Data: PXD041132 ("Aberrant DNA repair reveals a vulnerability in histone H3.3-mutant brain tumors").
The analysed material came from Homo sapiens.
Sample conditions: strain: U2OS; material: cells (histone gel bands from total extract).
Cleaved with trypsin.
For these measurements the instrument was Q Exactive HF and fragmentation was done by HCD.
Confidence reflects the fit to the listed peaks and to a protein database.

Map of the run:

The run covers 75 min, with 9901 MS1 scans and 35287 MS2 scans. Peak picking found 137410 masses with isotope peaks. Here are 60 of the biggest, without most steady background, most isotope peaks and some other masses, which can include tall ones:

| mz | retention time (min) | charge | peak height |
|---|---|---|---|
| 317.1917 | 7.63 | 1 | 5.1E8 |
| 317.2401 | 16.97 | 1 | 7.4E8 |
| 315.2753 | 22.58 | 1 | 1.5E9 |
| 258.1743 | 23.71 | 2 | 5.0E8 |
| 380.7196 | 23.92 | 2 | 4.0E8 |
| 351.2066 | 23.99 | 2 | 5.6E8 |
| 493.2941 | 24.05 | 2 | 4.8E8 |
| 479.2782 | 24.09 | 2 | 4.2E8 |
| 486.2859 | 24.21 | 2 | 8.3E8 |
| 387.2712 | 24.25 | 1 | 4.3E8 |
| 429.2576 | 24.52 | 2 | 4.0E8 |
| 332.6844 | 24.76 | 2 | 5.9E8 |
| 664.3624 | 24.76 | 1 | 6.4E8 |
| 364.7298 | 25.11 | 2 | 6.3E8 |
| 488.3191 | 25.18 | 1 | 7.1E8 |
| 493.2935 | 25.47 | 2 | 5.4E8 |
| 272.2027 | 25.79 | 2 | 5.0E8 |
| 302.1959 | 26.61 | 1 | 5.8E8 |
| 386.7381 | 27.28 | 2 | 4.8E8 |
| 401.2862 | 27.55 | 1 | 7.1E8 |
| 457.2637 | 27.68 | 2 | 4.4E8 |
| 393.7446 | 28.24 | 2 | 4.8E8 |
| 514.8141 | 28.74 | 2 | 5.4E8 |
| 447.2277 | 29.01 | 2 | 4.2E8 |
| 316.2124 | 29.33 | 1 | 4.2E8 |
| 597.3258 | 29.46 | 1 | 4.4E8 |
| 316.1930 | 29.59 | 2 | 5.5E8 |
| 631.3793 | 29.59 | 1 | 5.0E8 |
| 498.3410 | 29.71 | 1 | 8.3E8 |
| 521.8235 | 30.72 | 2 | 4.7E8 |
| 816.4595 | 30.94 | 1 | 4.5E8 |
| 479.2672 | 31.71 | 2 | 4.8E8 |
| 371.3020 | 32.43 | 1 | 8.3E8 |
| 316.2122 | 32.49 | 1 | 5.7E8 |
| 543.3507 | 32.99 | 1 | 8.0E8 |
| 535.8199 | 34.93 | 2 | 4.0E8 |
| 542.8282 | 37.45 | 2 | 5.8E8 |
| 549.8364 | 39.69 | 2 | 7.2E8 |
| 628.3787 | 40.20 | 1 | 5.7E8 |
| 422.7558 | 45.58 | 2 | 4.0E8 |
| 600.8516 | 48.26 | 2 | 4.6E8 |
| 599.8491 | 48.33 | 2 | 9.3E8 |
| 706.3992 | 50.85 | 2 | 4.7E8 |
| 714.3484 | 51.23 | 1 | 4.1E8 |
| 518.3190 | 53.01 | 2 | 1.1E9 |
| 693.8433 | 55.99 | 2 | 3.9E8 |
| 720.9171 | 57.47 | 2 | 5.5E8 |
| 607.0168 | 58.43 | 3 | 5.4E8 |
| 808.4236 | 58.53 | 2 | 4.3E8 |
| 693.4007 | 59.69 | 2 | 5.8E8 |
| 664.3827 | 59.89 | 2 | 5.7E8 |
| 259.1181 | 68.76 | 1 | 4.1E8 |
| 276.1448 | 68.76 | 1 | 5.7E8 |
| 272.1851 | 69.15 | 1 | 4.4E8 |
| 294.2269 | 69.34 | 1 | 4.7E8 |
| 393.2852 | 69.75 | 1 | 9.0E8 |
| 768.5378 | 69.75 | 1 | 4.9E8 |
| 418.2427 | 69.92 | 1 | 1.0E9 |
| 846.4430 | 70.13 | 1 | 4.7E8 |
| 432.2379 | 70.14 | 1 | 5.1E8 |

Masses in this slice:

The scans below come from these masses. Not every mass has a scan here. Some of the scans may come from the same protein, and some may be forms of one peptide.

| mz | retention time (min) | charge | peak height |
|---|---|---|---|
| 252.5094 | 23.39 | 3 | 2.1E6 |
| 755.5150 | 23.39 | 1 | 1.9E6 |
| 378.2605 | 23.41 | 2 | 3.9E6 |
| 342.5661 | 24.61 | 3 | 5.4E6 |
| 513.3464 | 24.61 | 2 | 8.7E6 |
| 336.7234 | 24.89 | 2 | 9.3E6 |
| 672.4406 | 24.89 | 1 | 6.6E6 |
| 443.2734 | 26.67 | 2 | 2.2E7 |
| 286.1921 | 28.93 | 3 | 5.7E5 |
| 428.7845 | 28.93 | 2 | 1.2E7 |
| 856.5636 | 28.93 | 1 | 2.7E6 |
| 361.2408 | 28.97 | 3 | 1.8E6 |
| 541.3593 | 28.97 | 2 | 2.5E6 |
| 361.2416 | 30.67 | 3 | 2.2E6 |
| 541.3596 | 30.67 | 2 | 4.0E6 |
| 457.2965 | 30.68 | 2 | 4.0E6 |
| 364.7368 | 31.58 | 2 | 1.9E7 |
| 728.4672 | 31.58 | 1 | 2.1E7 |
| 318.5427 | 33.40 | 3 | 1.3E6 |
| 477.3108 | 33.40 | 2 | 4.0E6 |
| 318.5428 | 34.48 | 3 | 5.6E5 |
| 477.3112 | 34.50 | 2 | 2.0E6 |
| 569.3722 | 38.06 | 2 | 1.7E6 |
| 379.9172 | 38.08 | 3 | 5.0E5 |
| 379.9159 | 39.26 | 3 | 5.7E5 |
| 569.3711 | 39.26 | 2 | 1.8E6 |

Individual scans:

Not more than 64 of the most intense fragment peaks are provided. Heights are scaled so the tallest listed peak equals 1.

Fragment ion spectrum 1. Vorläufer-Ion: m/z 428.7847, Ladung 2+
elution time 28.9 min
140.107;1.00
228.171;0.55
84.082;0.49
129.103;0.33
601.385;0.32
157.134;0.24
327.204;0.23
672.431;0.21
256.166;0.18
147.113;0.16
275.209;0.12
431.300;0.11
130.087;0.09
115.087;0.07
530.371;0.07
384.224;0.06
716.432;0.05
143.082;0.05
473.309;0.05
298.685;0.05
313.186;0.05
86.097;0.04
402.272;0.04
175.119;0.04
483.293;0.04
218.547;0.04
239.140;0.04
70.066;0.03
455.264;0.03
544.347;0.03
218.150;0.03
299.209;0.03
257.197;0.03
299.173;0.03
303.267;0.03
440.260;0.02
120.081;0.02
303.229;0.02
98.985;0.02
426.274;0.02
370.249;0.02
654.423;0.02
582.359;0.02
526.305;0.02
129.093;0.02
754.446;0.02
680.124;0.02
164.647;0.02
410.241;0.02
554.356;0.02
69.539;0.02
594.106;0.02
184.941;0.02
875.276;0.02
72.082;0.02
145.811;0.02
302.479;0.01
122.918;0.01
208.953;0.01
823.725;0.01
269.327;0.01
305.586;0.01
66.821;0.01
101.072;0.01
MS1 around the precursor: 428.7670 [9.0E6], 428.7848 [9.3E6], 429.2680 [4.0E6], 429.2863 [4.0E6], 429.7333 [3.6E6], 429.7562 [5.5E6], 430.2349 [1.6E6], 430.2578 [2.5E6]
Ranked matches:
* K(prop)AAVGVKK (85%)
* (prop)-KAAVGVKK (5%)
Source protein: Large ribosomal subunit protein uL4 (RPL4, P36578)
Ions assigned (first sequence):
* 147.11 = y1
* 275.21 = y2
* 431.30 = y4
* 530.37 = y5
* 256.17 = b2
* 327.20 = b3
* 426.27 = b4
* 483.29 = b5
* 582.36 = b6
* 129.10 = y1-18
* 130.09 = y1-17
* 257.20 = y2-18
* 239.14 = b2-17
* 157.13 = a1
* 228.17 = a2
* 299.21 = a3
* 299.17 = AAVG internal
* 72.08 = imm. V
* 84.08 = imm. K-17

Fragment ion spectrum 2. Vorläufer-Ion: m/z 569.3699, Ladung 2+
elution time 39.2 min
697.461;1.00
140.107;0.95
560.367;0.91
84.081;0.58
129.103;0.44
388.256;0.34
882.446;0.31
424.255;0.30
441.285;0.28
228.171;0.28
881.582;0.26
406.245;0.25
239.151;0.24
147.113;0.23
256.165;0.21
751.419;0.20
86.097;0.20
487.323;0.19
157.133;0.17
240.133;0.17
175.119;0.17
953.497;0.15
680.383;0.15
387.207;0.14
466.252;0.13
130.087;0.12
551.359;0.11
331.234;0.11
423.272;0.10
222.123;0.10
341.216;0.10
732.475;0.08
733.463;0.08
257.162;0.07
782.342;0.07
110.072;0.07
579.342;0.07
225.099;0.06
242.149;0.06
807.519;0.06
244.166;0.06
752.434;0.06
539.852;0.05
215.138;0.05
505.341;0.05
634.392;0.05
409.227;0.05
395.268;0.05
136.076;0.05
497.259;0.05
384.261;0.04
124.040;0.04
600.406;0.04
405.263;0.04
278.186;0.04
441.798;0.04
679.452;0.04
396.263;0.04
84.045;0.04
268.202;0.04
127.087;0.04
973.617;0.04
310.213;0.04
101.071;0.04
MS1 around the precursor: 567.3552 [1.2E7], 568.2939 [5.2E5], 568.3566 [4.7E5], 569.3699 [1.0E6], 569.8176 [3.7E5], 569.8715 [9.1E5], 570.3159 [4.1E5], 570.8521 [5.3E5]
Ranked matches:
* QKK(prop)PLVGK(prop)K (90%)
Source protein: Large ribosomal subunit protein uL4 (RPL4, P36578)
Ions assigned:
* 147.11 = y1
* 331.23 = y2
* 388.26 = y3
* 487.32 = y4
* 244.17 = y4^2+
* 600.41 = y5
* 697.46 = y6
* 881.58 = y7
* 505.34 = y8^2+
* 257.16 = b2
* 441.29 = b3
* 129.10 = y1-18
* 130.09 = y1-17
* 239.15 = b2-18
* 240.13 = b2-17
* 423.27 = b3-18
* 424.26 = b3-17
* 634.39 = b5-17
* 732.48 = b6-18
* 733.46 = b6-17
* 973.62 = b8-18
* 101.07 = a1
* 560.37 = p-18^2+
* 242.15 = GK(prop) internal
* 310.21 = PLV internal
* 341.22 = VGK(prop) internal
* 395.27 = K(prop)PL internal
* 551.36 = PLVGK(prop) internal
* 84.05 = imm. Q-17
* 84.08 = imm. K-17
* 86.10 = imm. L/I

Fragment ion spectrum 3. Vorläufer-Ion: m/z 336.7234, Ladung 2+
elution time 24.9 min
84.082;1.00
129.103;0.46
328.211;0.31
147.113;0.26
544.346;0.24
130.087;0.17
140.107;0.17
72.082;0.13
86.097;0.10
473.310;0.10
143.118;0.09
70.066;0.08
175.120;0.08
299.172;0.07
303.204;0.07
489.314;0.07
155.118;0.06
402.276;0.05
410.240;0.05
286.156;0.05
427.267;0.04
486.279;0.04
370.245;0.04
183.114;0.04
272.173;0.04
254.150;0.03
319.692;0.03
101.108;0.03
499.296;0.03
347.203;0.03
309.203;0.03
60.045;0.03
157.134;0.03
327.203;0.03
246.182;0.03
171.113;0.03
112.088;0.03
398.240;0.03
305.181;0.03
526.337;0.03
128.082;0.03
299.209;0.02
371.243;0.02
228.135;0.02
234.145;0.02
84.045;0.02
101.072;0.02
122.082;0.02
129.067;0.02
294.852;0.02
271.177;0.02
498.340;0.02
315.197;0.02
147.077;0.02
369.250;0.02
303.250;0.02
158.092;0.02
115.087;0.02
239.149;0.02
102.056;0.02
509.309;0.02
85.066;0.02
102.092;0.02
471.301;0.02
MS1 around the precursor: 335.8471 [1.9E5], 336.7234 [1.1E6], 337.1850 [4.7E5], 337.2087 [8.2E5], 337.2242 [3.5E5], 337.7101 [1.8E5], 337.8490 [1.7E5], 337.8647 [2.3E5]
Ranked matches:
* KAAVGVK (99%)
Source protein: Large ribosomal subunit protein uL4 (RPL4, P36578)
Ions assigned:
* 147.11 = y1
* 246.18 = y2
* 303.20 = y3
* 402.28 = y4
* 473.31 = y5
* 544.35 = y6
* 271.18 = b3
* 370.25 = b4
* 427.27 = b5
* 526.34 = b6
* 129.10 = y1-18
* 130.09 = y1-17
* 183.11 = b2-17
* 254.15 = b3-17
* 410.24 = b5-17
* 509.31 = b6-17
* 101.11 = a1
* 498.34 = a6
* 328.21 = p-17^2+
* 228.14 = AVG internal
* 299.17 = AAVG internal
* 327.20 = AVGV internal
* 72.08 = imm. V
* 84.08 = imm. K-17

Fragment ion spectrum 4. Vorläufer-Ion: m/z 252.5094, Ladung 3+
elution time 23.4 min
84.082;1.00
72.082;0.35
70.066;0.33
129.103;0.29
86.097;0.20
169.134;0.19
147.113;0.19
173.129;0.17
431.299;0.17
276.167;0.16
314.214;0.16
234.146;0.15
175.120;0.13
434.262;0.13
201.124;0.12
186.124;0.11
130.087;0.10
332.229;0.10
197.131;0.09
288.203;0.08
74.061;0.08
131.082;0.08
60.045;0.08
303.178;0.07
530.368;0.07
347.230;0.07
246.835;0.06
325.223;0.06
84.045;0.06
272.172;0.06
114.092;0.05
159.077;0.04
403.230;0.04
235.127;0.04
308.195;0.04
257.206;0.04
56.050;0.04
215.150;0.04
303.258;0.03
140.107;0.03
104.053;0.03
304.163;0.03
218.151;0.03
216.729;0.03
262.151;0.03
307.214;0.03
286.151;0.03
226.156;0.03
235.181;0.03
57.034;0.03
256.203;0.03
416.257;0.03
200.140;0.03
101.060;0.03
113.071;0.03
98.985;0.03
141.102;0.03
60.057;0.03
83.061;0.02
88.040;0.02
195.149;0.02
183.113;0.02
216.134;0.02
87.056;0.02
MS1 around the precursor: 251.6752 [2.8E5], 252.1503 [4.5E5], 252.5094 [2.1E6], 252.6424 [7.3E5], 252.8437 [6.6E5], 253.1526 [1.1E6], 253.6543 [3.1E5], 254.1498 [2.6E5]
Ranked matches:
* KPVVGKK (95%)
Source protein: Large ribosomal subunit protein uL4 (RPL4, P36578)
Ions assigned:
* 147.11 = y1
* 74.06 = y1^2+
* 332.23 = y3
* 431.30 = y4
* 530.37 = y5
* 314.21 = y6^2+
* 226.16 = b2
* 325.22 = b3
* 129.10 = y1-18
* 130.09 = y1-17
* 307.21 = b3-18
* 308.20 = b3-17
* 246.84 = p-17^3+
* 70.07 = imm. P
* 72.08 = imm. V
* 84.08 = imm. K-17

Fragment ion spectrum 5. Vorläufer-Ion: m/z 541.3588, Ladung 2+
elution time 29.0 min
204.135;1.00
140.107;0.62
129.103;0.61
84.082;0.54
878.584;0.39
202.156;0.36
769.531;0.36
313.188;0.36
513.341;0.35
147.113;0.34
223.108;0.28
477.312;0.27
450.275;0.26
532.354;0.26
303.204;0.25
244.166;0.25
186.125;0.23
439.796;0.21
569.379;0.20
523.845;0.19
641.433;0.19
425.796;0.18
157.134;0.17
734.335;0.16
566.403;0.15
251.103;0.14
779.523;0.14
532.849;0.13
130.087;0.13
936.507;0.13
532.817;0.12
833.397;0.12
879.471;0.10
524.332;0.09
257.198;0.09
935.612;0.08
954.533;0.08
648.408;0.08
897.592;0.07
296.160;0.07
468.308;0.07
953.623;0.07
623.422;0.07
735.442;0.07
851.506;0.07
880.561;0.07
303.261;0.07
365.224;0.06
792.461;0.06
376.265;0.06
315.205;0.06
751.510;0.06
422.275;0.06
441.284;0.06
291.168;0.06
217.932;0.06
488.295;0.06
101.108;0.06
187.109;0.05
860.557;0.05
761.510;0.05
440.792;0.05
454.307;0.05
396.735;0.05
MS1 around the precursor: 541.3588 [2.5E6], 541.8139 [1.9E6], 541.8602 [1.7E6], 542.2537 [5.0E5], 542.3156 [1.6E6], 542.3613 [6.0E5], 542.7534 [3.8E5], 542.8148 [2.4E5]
Ranked matches:
* K(prop)QKKPLVGK (90%)
Source protein: Large ribosomal subunit protein uL4 (RPL4, P36578)
Ions assigned:
* 147.11 = y1
* 204.14 = y2
* 303.20 = y3
* 513.34 = y5
* 641.43 = y6
* 769.53 = y7
* 897.59 = y8
* 313.19 = b2
* 441.28 = b3
* 569.38 = b4
* 779.52 = b6
* 878.58 = b7
* 439.80 = b7^2+
* 935.61 = b8
* 468.31 = b8^2+
* 129.10 = y1-18
* 130.09 = y1-17
* 186.13 = y2-18
* 187.11 = y2-17
* 880.56 = y8-17
* 296.16 = b2-17
* 761.51 = b6-18
* 157.13 = a1
* 532.35 = p-18^2+
* 532.85 = p-17^2+
* 257.20 = KK internal
* 84.08 = imm. K-17
* 101.11 = imm. K

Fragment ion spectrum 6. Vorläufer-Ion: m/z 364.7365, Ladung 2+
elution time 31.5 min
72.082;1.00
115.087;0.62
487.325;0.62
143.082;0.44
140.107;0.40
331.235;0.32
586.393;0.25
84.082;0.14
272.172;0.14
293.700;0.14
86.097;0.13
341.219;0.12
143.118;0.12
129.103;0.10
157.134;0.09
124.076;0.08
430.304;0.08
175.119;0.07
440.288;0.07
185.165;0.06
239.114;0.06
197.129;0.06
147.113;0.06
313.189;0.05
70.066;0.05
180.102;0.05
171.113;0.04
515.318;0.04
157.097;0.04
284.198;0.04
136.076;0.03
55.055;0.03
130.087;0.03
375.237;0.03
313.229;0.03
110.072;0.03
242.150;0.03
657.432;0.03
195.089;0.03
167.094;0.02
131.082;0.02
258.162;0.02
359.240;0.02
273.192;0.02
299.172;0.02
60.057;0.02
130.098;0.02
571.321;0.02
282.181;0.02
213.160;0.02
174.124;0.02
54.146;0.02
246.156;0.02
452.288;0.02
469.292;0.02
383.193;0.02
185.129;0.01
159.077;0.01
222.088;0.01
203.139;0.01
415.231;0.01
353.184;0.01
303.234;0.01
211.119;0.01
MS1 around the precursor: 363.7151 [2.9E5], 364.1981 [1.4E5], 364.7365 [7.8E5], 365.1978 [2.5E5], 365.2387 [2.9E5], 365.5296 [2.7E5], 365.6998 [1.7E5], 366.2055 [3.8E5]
Ranked matches:
* AAVGVK(prop)K (90%)
Source protein: Large ribosomal subunit protein uL4 (RPL4, P36578)
Ions assigned:
* 147.11 = y1
* 331.24 = y2
* 430.30 = y3
* 487.33 = y4
* 586.39 = y5
* 293.70 = y5^2+
* 657.43 = y6
* 143.08 = b2
* 242.15 = b3
* 299.17 = b4
* 129.10 = y1-18
* 130.09 = y1-17
* 115.09 = a2
* 143.12 = AV-28 internal
* 157.10 = VG internal
* 171.11 = AV internal
* 284.20 = VK(prop) internal
* 341.22 = GVK(prop) internal
* 440.29 = VGVK(prop) internal
* 72.08 = imm. V
* 84.08 = imm. K-17

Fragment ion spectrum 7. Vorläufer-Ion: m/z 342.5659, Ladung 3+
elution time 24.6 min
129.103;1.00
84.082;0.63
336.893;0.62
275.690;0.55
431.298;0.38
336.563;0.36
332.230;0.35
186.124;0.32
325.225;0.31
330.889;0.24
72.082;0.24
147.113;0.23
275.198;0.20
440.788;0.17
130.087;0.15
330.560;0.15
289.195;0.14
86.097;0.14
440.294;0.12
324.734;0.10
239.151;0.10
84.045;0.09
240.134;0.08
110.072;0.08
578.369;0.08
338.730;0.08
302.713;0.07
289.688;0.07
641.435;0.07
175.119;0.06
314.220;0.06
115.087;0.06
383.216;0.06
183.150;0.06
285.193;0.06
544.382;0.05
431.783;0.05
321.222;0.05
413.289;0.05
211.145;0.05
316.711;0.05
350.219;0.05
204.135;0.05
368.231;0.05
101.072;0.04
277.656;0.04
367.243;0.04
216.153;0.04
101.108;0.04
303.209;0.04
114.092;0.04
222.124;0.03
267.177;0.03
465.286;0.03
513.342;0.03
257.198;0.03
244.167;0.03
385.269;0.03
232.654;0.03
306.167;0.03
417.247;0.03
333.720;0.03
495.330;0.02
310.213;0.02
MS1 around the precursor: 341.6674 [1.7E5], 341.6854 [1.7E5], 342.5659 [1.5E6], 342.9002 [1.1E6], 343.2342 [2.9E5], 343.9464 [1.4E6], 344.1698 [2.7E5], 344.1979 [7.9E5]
Ranked matches:
* QKKPLVGKK (99%)
Source protein: Large ribosomal subunit protein uL4 (RPL4, P36578)
Ions assigned:
* 147.11 = y1
* 332.23 = y3
* 431.30 = y4
* 216.15 = y4^2+
* 544.38 = y5
* 641.44 = y6
* 321.22 = y6^2+
* 385.27 = y7^2+
* 440.29 = b8^2+
* 129.10 = y1-18
* 130.09 = y1-17
* 257.20 = y2-18
* 314.22 = y3-18
* 413.29 = y4-18
* 239.15 = b2-18
* 240.13 = b2-17
* 367.24 = b3-18
* 368.23 = b3-17
* 465.29 = b4-17
* 232.65 = b4-18^2+
* 578.37 = b5-17
* 289.20 = b5-18^2+
* 289.69 = b5-17^2+
* 338.73 = b6-18^2+
* 431.78 = b8-17^2+
* 101.07 = a1
* 336.56 = p-18^3+
* 336.89 = p-17^3+
* 513.34 = p^2+
* 183.15 = PL-28 internal
* 186.12 = GK internal
* 211.15 = PL internal
* 285.19 = VGK internal
* 310.21 = PLV internal
* 495.33 = PLVGK internal
* 72.08 = imm. V
* 84.05 = imm. Q-17
* 84.08 = imm. K-17
* 86.10 = imm. L/I
* 101.11 = imm. K

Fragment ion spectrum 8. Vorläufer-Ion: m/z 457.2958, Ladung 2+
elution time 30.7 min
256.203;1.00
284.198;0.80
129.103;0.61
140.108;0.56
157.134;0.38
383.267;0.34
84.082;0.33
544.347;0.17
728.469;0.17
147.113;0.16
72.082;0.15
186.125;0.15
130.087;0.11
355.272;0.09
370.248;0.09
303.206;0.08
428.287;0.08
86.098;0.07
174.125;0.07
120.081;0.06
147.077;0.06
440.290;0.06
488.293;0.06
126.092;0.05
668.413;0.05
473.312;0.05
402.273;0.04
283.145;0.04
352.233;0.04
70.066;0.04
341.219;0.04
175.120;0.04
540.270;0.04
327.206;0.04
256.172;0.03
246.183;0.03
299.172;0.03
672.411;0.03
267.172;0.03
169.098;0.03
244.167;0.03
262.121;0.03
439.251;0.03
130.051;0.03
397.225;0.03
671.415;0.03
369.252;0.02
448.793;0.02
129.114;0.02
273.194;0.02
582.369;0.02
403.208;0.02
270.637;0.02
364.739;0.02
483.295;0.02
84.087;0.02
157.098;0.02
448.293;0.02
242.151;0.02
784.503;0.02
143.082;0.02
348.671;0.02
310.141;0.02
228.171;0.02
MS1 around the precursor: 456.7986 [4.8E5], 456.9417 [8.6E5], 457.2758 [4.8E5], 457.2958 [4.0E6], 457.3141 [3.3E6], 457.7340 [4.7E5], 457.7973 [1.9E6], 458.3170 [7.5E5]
Against scan 3, this peptide measures about 241.14 Da heavier. Shared peaks include scan 3's y1, y2, y3, y4, y5 and y6. Shifted by that mass: that scan's b5 to 668.41 (b7 here).
Ranked matches:
* GKK(prop)AAVGVK (90%)
Source protein: Large ribosomal subunit protein uL4 (RPL4, P36578)
Ions assigned:
* 147.11 = y1
* 246.18 = y2
* 303.21 = y3
* 402.27 = y4
* 473.31 = y5
* 544.35 = y6
* 728.47 = y7
* 364.74 = y7^2+
* 186.13 = b2
* 370.25 = b3
* 668.41 = b7
* 129.10 = y1-18
* 130.09 = y1-17
* 228.17 = y2-18
* 169.10 = b2-17
* 352.23 = b3-18
* 448.29 = p-18^2+
* 72.08 = imm. V
* 84.08 = imm. K-17

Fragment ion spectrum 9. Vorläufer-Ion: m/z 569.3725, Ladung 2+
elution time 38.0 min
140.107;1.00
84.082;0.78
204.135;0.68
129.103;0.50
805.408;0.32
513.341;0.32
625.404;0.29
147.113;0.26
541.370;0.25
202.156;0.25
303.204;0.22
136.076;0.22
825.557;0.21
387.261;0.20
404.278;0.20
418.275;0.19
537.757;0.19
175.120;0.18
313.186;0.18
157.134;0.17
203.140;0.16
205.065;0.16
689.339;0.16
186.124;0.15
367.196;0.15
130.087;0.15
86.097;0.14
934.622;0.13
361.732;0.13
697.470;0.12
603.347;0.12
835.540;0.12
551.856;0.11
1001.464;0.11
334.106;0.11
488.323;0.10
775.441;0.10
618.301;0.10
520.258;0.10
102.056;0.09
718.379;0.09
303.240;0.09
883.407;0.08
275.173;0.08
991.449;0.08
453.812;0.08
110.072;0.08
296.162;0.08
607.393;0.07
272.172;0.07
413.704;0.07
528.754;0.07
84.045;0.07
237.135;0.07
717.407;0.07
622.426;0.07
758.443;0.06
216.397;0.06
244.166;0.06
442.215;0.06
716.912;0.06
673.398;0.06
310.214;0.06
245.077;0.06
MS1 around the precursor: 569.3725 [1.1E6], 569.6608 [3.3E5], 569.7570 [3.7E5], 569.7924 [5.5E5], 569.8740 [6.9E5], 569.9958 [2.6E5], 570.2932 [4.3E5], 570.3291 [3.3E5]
Relative to scan 5, this peptide measures about 56.03 Da heavier. Recurring here: scan 5's b2, y1, y2, y3 and y5. Moved by the same mass: scan 5's b4 to 625.40, b6 to 835.54, y7 to 825.56.
Ranked matches:
* K(prop)QKK(prop)PLVGK (85%)
Source protein: Large ribosomal subunit protein uL4 (RPL4, P36578)
Ions assigned:
* 147.11 = y1
* 204.14 = y2
* 303.20 = y3
* 513.34 = y5
* 825.56 = y7
* 313.19 = b2
* 625.40 = b4
* 361.73 = b5^2+
* 835.54 = b6
* 418.28 = b6^2+
* 129.10 = y1-18
* 130.09 = y1-17
* 186.12 = y2-18
* 296.16 = b2-17
* 607.39 = b4-18
* 157.13 = a1
* 310.21 = PLV internal
* 84.05 = imm. Q-17
* 84.08 = imm. K-17
* 86.10 = imm. L/I

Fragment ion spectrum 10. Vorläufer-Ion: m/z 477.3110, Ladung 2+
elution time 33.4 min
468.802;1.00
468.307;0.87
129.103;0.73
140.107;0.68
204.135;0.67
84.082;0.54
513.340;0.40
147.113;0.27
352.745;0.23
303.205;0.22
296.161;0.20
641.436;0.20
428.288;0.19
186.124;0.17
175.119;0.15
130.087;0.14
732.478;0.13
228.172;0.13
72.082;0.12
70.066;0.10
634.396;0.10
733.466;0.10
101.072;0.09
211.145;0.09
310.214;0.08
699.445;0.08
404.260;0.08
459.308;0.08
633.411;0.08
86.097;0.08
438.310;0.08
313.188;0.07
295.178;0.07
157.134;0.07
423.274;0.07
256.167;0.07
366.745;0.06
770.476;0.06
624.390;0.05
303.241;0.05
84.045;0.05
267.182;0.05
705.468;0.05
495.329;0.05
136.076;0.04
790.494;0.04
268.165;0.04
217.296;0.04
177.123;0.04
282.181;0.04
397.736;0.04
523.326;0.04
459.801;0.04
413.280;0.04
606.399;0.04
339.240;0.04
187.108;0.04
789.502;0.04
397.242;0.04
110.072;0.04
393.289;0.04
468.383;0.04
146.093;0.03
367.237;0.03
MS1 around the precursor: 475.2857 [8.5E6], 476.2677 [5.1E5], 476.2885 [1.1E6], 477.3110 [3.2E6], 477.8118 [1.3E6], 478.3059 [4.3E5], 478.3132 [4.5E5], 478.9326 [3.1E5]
Compared with scan 5, the neutral mass is about 128.10 Da lighter. Shared peaks include scan 5's y1, y2, y3, y5 and y6. Shifted by that mass, divided by the ion's charge: scan 5's b3 to 313.19 (b2 here), b8^2+ to 404.26 (b7^2+ here).
Ranked matches:
* QK(prop)KPLVGK (90%)
Source protein: Large ribosomal subunit protein uL4 (RPL4, P36578)
Ions assigned:
* 147.11 = y1
* 204.14 = y2
* 303.21 = y3
* 513.34 = y5
* 641.44 = y6
* 413.28 = y7^2+
* 313.19 = b2
* 404.26 = b7^2+
* 129.10 = y1-18
* 130.09 = y1-17
* 186.12 = y2-18
* 187.11 = y2-17
* 295.18 = b2-18
* 296.16 = b2-17
* 423.27 = b3-18
* 633.41 = b5-18
* 634.40 = b5-17
* 732.48 = b6-18
* 733.47 = b6-17
* 366.75 = b6-18^2+
* 367.24 = b6-17^2+
* 789.50 = b7-18
* 101.07 = a1
* 468.31 = p-18^2+
* 468.80 = p-17^2+
* 211.15 = PL internal
* 310.21 = PLV internal
* 339.24 = KPL internal
* 438.31 = KPLV internal
* 70.07 = imm. P
* 72.08 = imm. V
* 84.05 = imm. Q-17
* 84.08 = imm. K-17
* 86.10 = imm. L/I

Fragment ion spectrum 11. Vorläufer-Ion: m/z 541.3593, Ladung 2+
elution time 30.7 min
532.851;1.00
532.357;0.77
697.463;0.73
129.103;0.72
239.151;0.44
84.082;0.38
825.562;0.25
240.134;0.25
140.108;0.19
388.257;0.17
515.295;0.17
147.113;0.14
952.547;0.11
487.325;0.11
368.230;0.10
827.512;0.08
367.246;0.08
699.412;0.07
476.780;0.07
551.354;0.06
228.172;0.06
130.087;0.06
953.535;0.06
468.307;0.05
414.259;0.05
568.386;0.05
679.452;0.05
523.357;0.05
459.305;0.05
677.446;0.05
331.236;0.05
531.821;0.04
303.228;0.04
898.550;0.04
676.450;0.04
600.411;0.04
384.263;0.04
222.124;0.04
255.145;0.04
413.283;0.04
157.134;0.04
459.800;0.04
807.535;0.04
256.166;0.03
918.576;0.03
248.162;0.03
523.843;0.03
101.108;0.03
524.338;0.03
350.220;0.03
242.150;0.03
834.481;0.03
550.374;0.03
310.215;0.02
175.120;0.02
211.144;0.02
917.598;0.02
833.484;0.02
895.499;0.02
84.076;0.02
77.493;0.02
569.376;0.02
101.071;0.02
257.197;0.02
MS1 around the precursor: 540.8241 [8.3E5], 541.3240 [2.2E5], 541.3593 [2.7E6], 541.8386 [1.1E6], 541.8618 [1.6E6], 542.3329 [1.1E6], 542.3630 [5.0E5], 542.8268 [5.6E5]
Relative to scan 2, the neutral mass is about 56.02 Da lighter. Recurring here: that scan's y1, y2, y3, y4, y5 and y6. Shifted by that mass: that scan's y7 to 825.56.
Ranked matches:
* QKKPLVGK(prop)K (90%)
Source protein: Large ribosomal subunit protein uL4 (RPL4, P36578)
Ions assigned:
* 147.11 = y1
* 331.24 = y2
* 388.26 = y3
* 487.33 = y4
* 600.41 = y5
* 697.46 = y6
* 825.56 = y7
* 413.28 = y7^2+
* 468.31 = b8^2+
* 129.10 = y1-18
* 130.09 = y1-17
* 239.15 = b2-18
* 240.13 = b2-17
* 367.25 = b3-18
* 368.23 = b3-17
* 676.45 = b6-18
* 917.60 = b8-18
* 918.58 = b8-17
* 459.31 = b8-18^2+
* 101.07 = a1
* 532.36 = p-18^2+
* 532.85 = p-17^2+
* 211.14 = PL internal
* 242.15 = GK(prop) internal
* 257.20 = KK internal
* 310.22 = PLV internal
* 551.35 = PLVGK(prop) internal
* 84.08 = imm. K-17
* 101.11 = imm. K

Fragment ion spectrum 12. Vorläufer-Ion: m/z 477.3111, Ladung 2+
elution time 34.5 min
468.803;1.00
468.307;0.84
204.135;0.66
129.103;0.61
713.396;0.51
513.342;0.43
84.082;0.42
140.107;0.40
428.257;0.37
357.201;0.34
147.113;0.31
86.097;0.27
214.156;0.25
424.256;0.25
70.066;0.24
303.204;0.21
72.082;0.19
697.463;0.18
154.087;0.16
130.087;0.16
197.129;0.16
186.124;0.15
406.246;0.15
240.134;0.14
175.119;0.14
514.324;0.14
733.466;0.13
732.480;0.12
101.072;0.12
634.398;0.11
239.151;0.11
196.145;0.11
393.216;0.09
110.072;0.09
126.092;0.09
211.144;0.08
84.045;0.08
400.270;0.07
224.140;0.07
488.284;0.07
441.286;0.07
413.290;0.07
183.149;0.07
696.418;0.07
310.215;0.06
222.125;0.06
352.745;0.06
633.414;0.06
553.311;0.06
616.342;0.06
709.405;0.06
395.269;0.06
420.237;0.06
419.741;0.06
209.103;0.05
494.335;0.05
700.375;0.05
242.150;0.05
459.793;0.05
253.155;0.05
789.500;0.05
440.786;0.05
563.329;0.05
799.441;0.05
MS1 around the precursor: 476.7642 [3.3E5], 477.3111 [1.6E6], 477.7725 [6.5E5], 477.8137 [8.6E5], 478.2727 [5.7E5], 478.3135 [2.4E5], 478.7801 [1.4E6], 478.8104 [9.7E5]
Same precursor as scan 10. A modification may sit on another residue here, which would move the fragments between the two sites. The peaks in common include that scan's y1, y2, y3 and y5.
Ranked matches:
* QKK(prop)PLVGK (90%)
Source protein: Large ribosomal subunit protein uL4 (RPL4, P36578)
Ions assigned:
* 147.11 = y1
* 204.14 = y2
* 303.20 = y3
* 513.34 = y5
* 697.46 = y6
* 441.29 = b3
* 129.10 = y1-18
* 130.09 = y1-17
* 186.12 = y2-18
* 239.15 = b2-18
* 240.13 = b2-17
* 424.26 = b3-17
* 633.41 = b5-18
* 634.40 = b5-17
* 732.48 = b6-18
* 733.47 = b6-17
* 789.50 = b7-18
* 101.07 = a1
* 413.29 = a3
* 468.31 = p-18^2+
* 468.80 = p-17^2+
* 183.15 = PL-28 internal
* 211.14 = PL internal
* 310.22 = PLV internal
* 395.27 = K(prop)PL internal
* 494.34 = K(prop)PLV internal
* 70.07 = imm. P
* 72.08 = imm. V
* 84.05 = imm. Q-17
* 84.08 = imm. K-17
* 86.10 = imm. L/I

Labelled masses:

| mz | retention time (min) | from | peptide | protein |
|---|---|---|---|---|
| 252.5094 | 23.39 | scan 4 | KPVVGKK | RPL4 |
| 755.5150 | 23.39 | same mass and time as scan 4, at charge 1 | KPVVGKK | RPL4 |
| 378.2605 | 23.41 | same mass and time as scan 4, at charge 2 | KPVVGKK | RPL4 |
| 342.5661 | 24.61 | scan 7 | QKKPLVGKK | RPL4 |
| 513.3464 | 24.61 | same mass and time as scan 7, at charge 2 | QKKPLVGKK | RPL4 |
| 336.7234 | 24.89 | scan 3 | KAAVGVK | RPL4 |
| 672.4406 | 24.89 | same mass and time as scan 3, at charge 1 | KAAVGVK | RPL4 |
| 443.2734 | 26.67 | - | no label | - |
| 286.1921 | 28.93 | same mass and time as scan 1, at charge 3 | K(prop)AAVGVKK (site uncertain) | RPL4 |
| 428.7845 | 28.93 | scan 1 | K(prop)AAVGVKK (site uncertain) | RPL4 |
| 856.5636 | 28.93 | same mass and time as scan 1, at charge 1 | K(prop)AAVGVKK (site uncertain) | RPL4 |
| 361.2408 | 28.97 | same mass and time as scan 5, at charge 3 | K(prop)QKKPLVGK | RPL4 |
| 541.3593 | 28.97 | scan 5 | K(prop)QKKPLVGK | RPL4 |
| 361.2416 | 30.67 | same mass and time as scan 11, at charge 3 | QKKPLVGK(prop)K | RPL4 |
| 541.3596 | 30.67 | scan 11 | QKKPLVGK(prop)K | RPL4 |
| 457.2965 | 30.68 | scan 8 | GKK(prop)AAVGVK | RPL4 |
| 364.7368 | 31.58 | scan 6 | AAVGVK(prop)K | RPL4 |
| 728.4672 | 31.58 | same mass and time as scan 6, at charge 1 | AAVGVK(prop)K | RPL4 |
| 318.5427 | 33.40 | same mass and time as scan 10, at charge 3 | QK(prop)KPLVGK | RPL4 |
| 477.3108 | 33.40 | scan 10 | QK(prop)KPLVGK | RPL4 |
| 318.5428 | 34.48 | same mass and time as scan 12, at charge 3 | QKK(prop)PLVGK | RPL4 |
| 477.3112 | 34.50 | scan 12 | QKK(prop)PLVGK | RPL4 |
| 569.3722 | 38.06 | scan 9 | K(prop)QKK(prop)PLVGK | RPL4 |
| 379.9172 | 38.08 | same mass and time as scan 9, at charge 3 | K(prop)QKK(prop)PLVGK | RPL4 |
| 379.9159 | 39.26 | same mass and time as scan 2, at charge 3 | QKK(prop)PLVGK(prop)K | RPL4 |
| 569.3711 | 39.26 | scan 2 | QKK(prop)PLVGK(prop)K | RPL4 |

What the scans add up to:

- Scans 1, 2, 3, 4, 5, 6, 7, 8, 9, 10, 11 and 12: 8 peptides of Large ribosomal subunit protein uL4 (RPL4, P36578). These scans cover residues 375-400 of its 427 residues.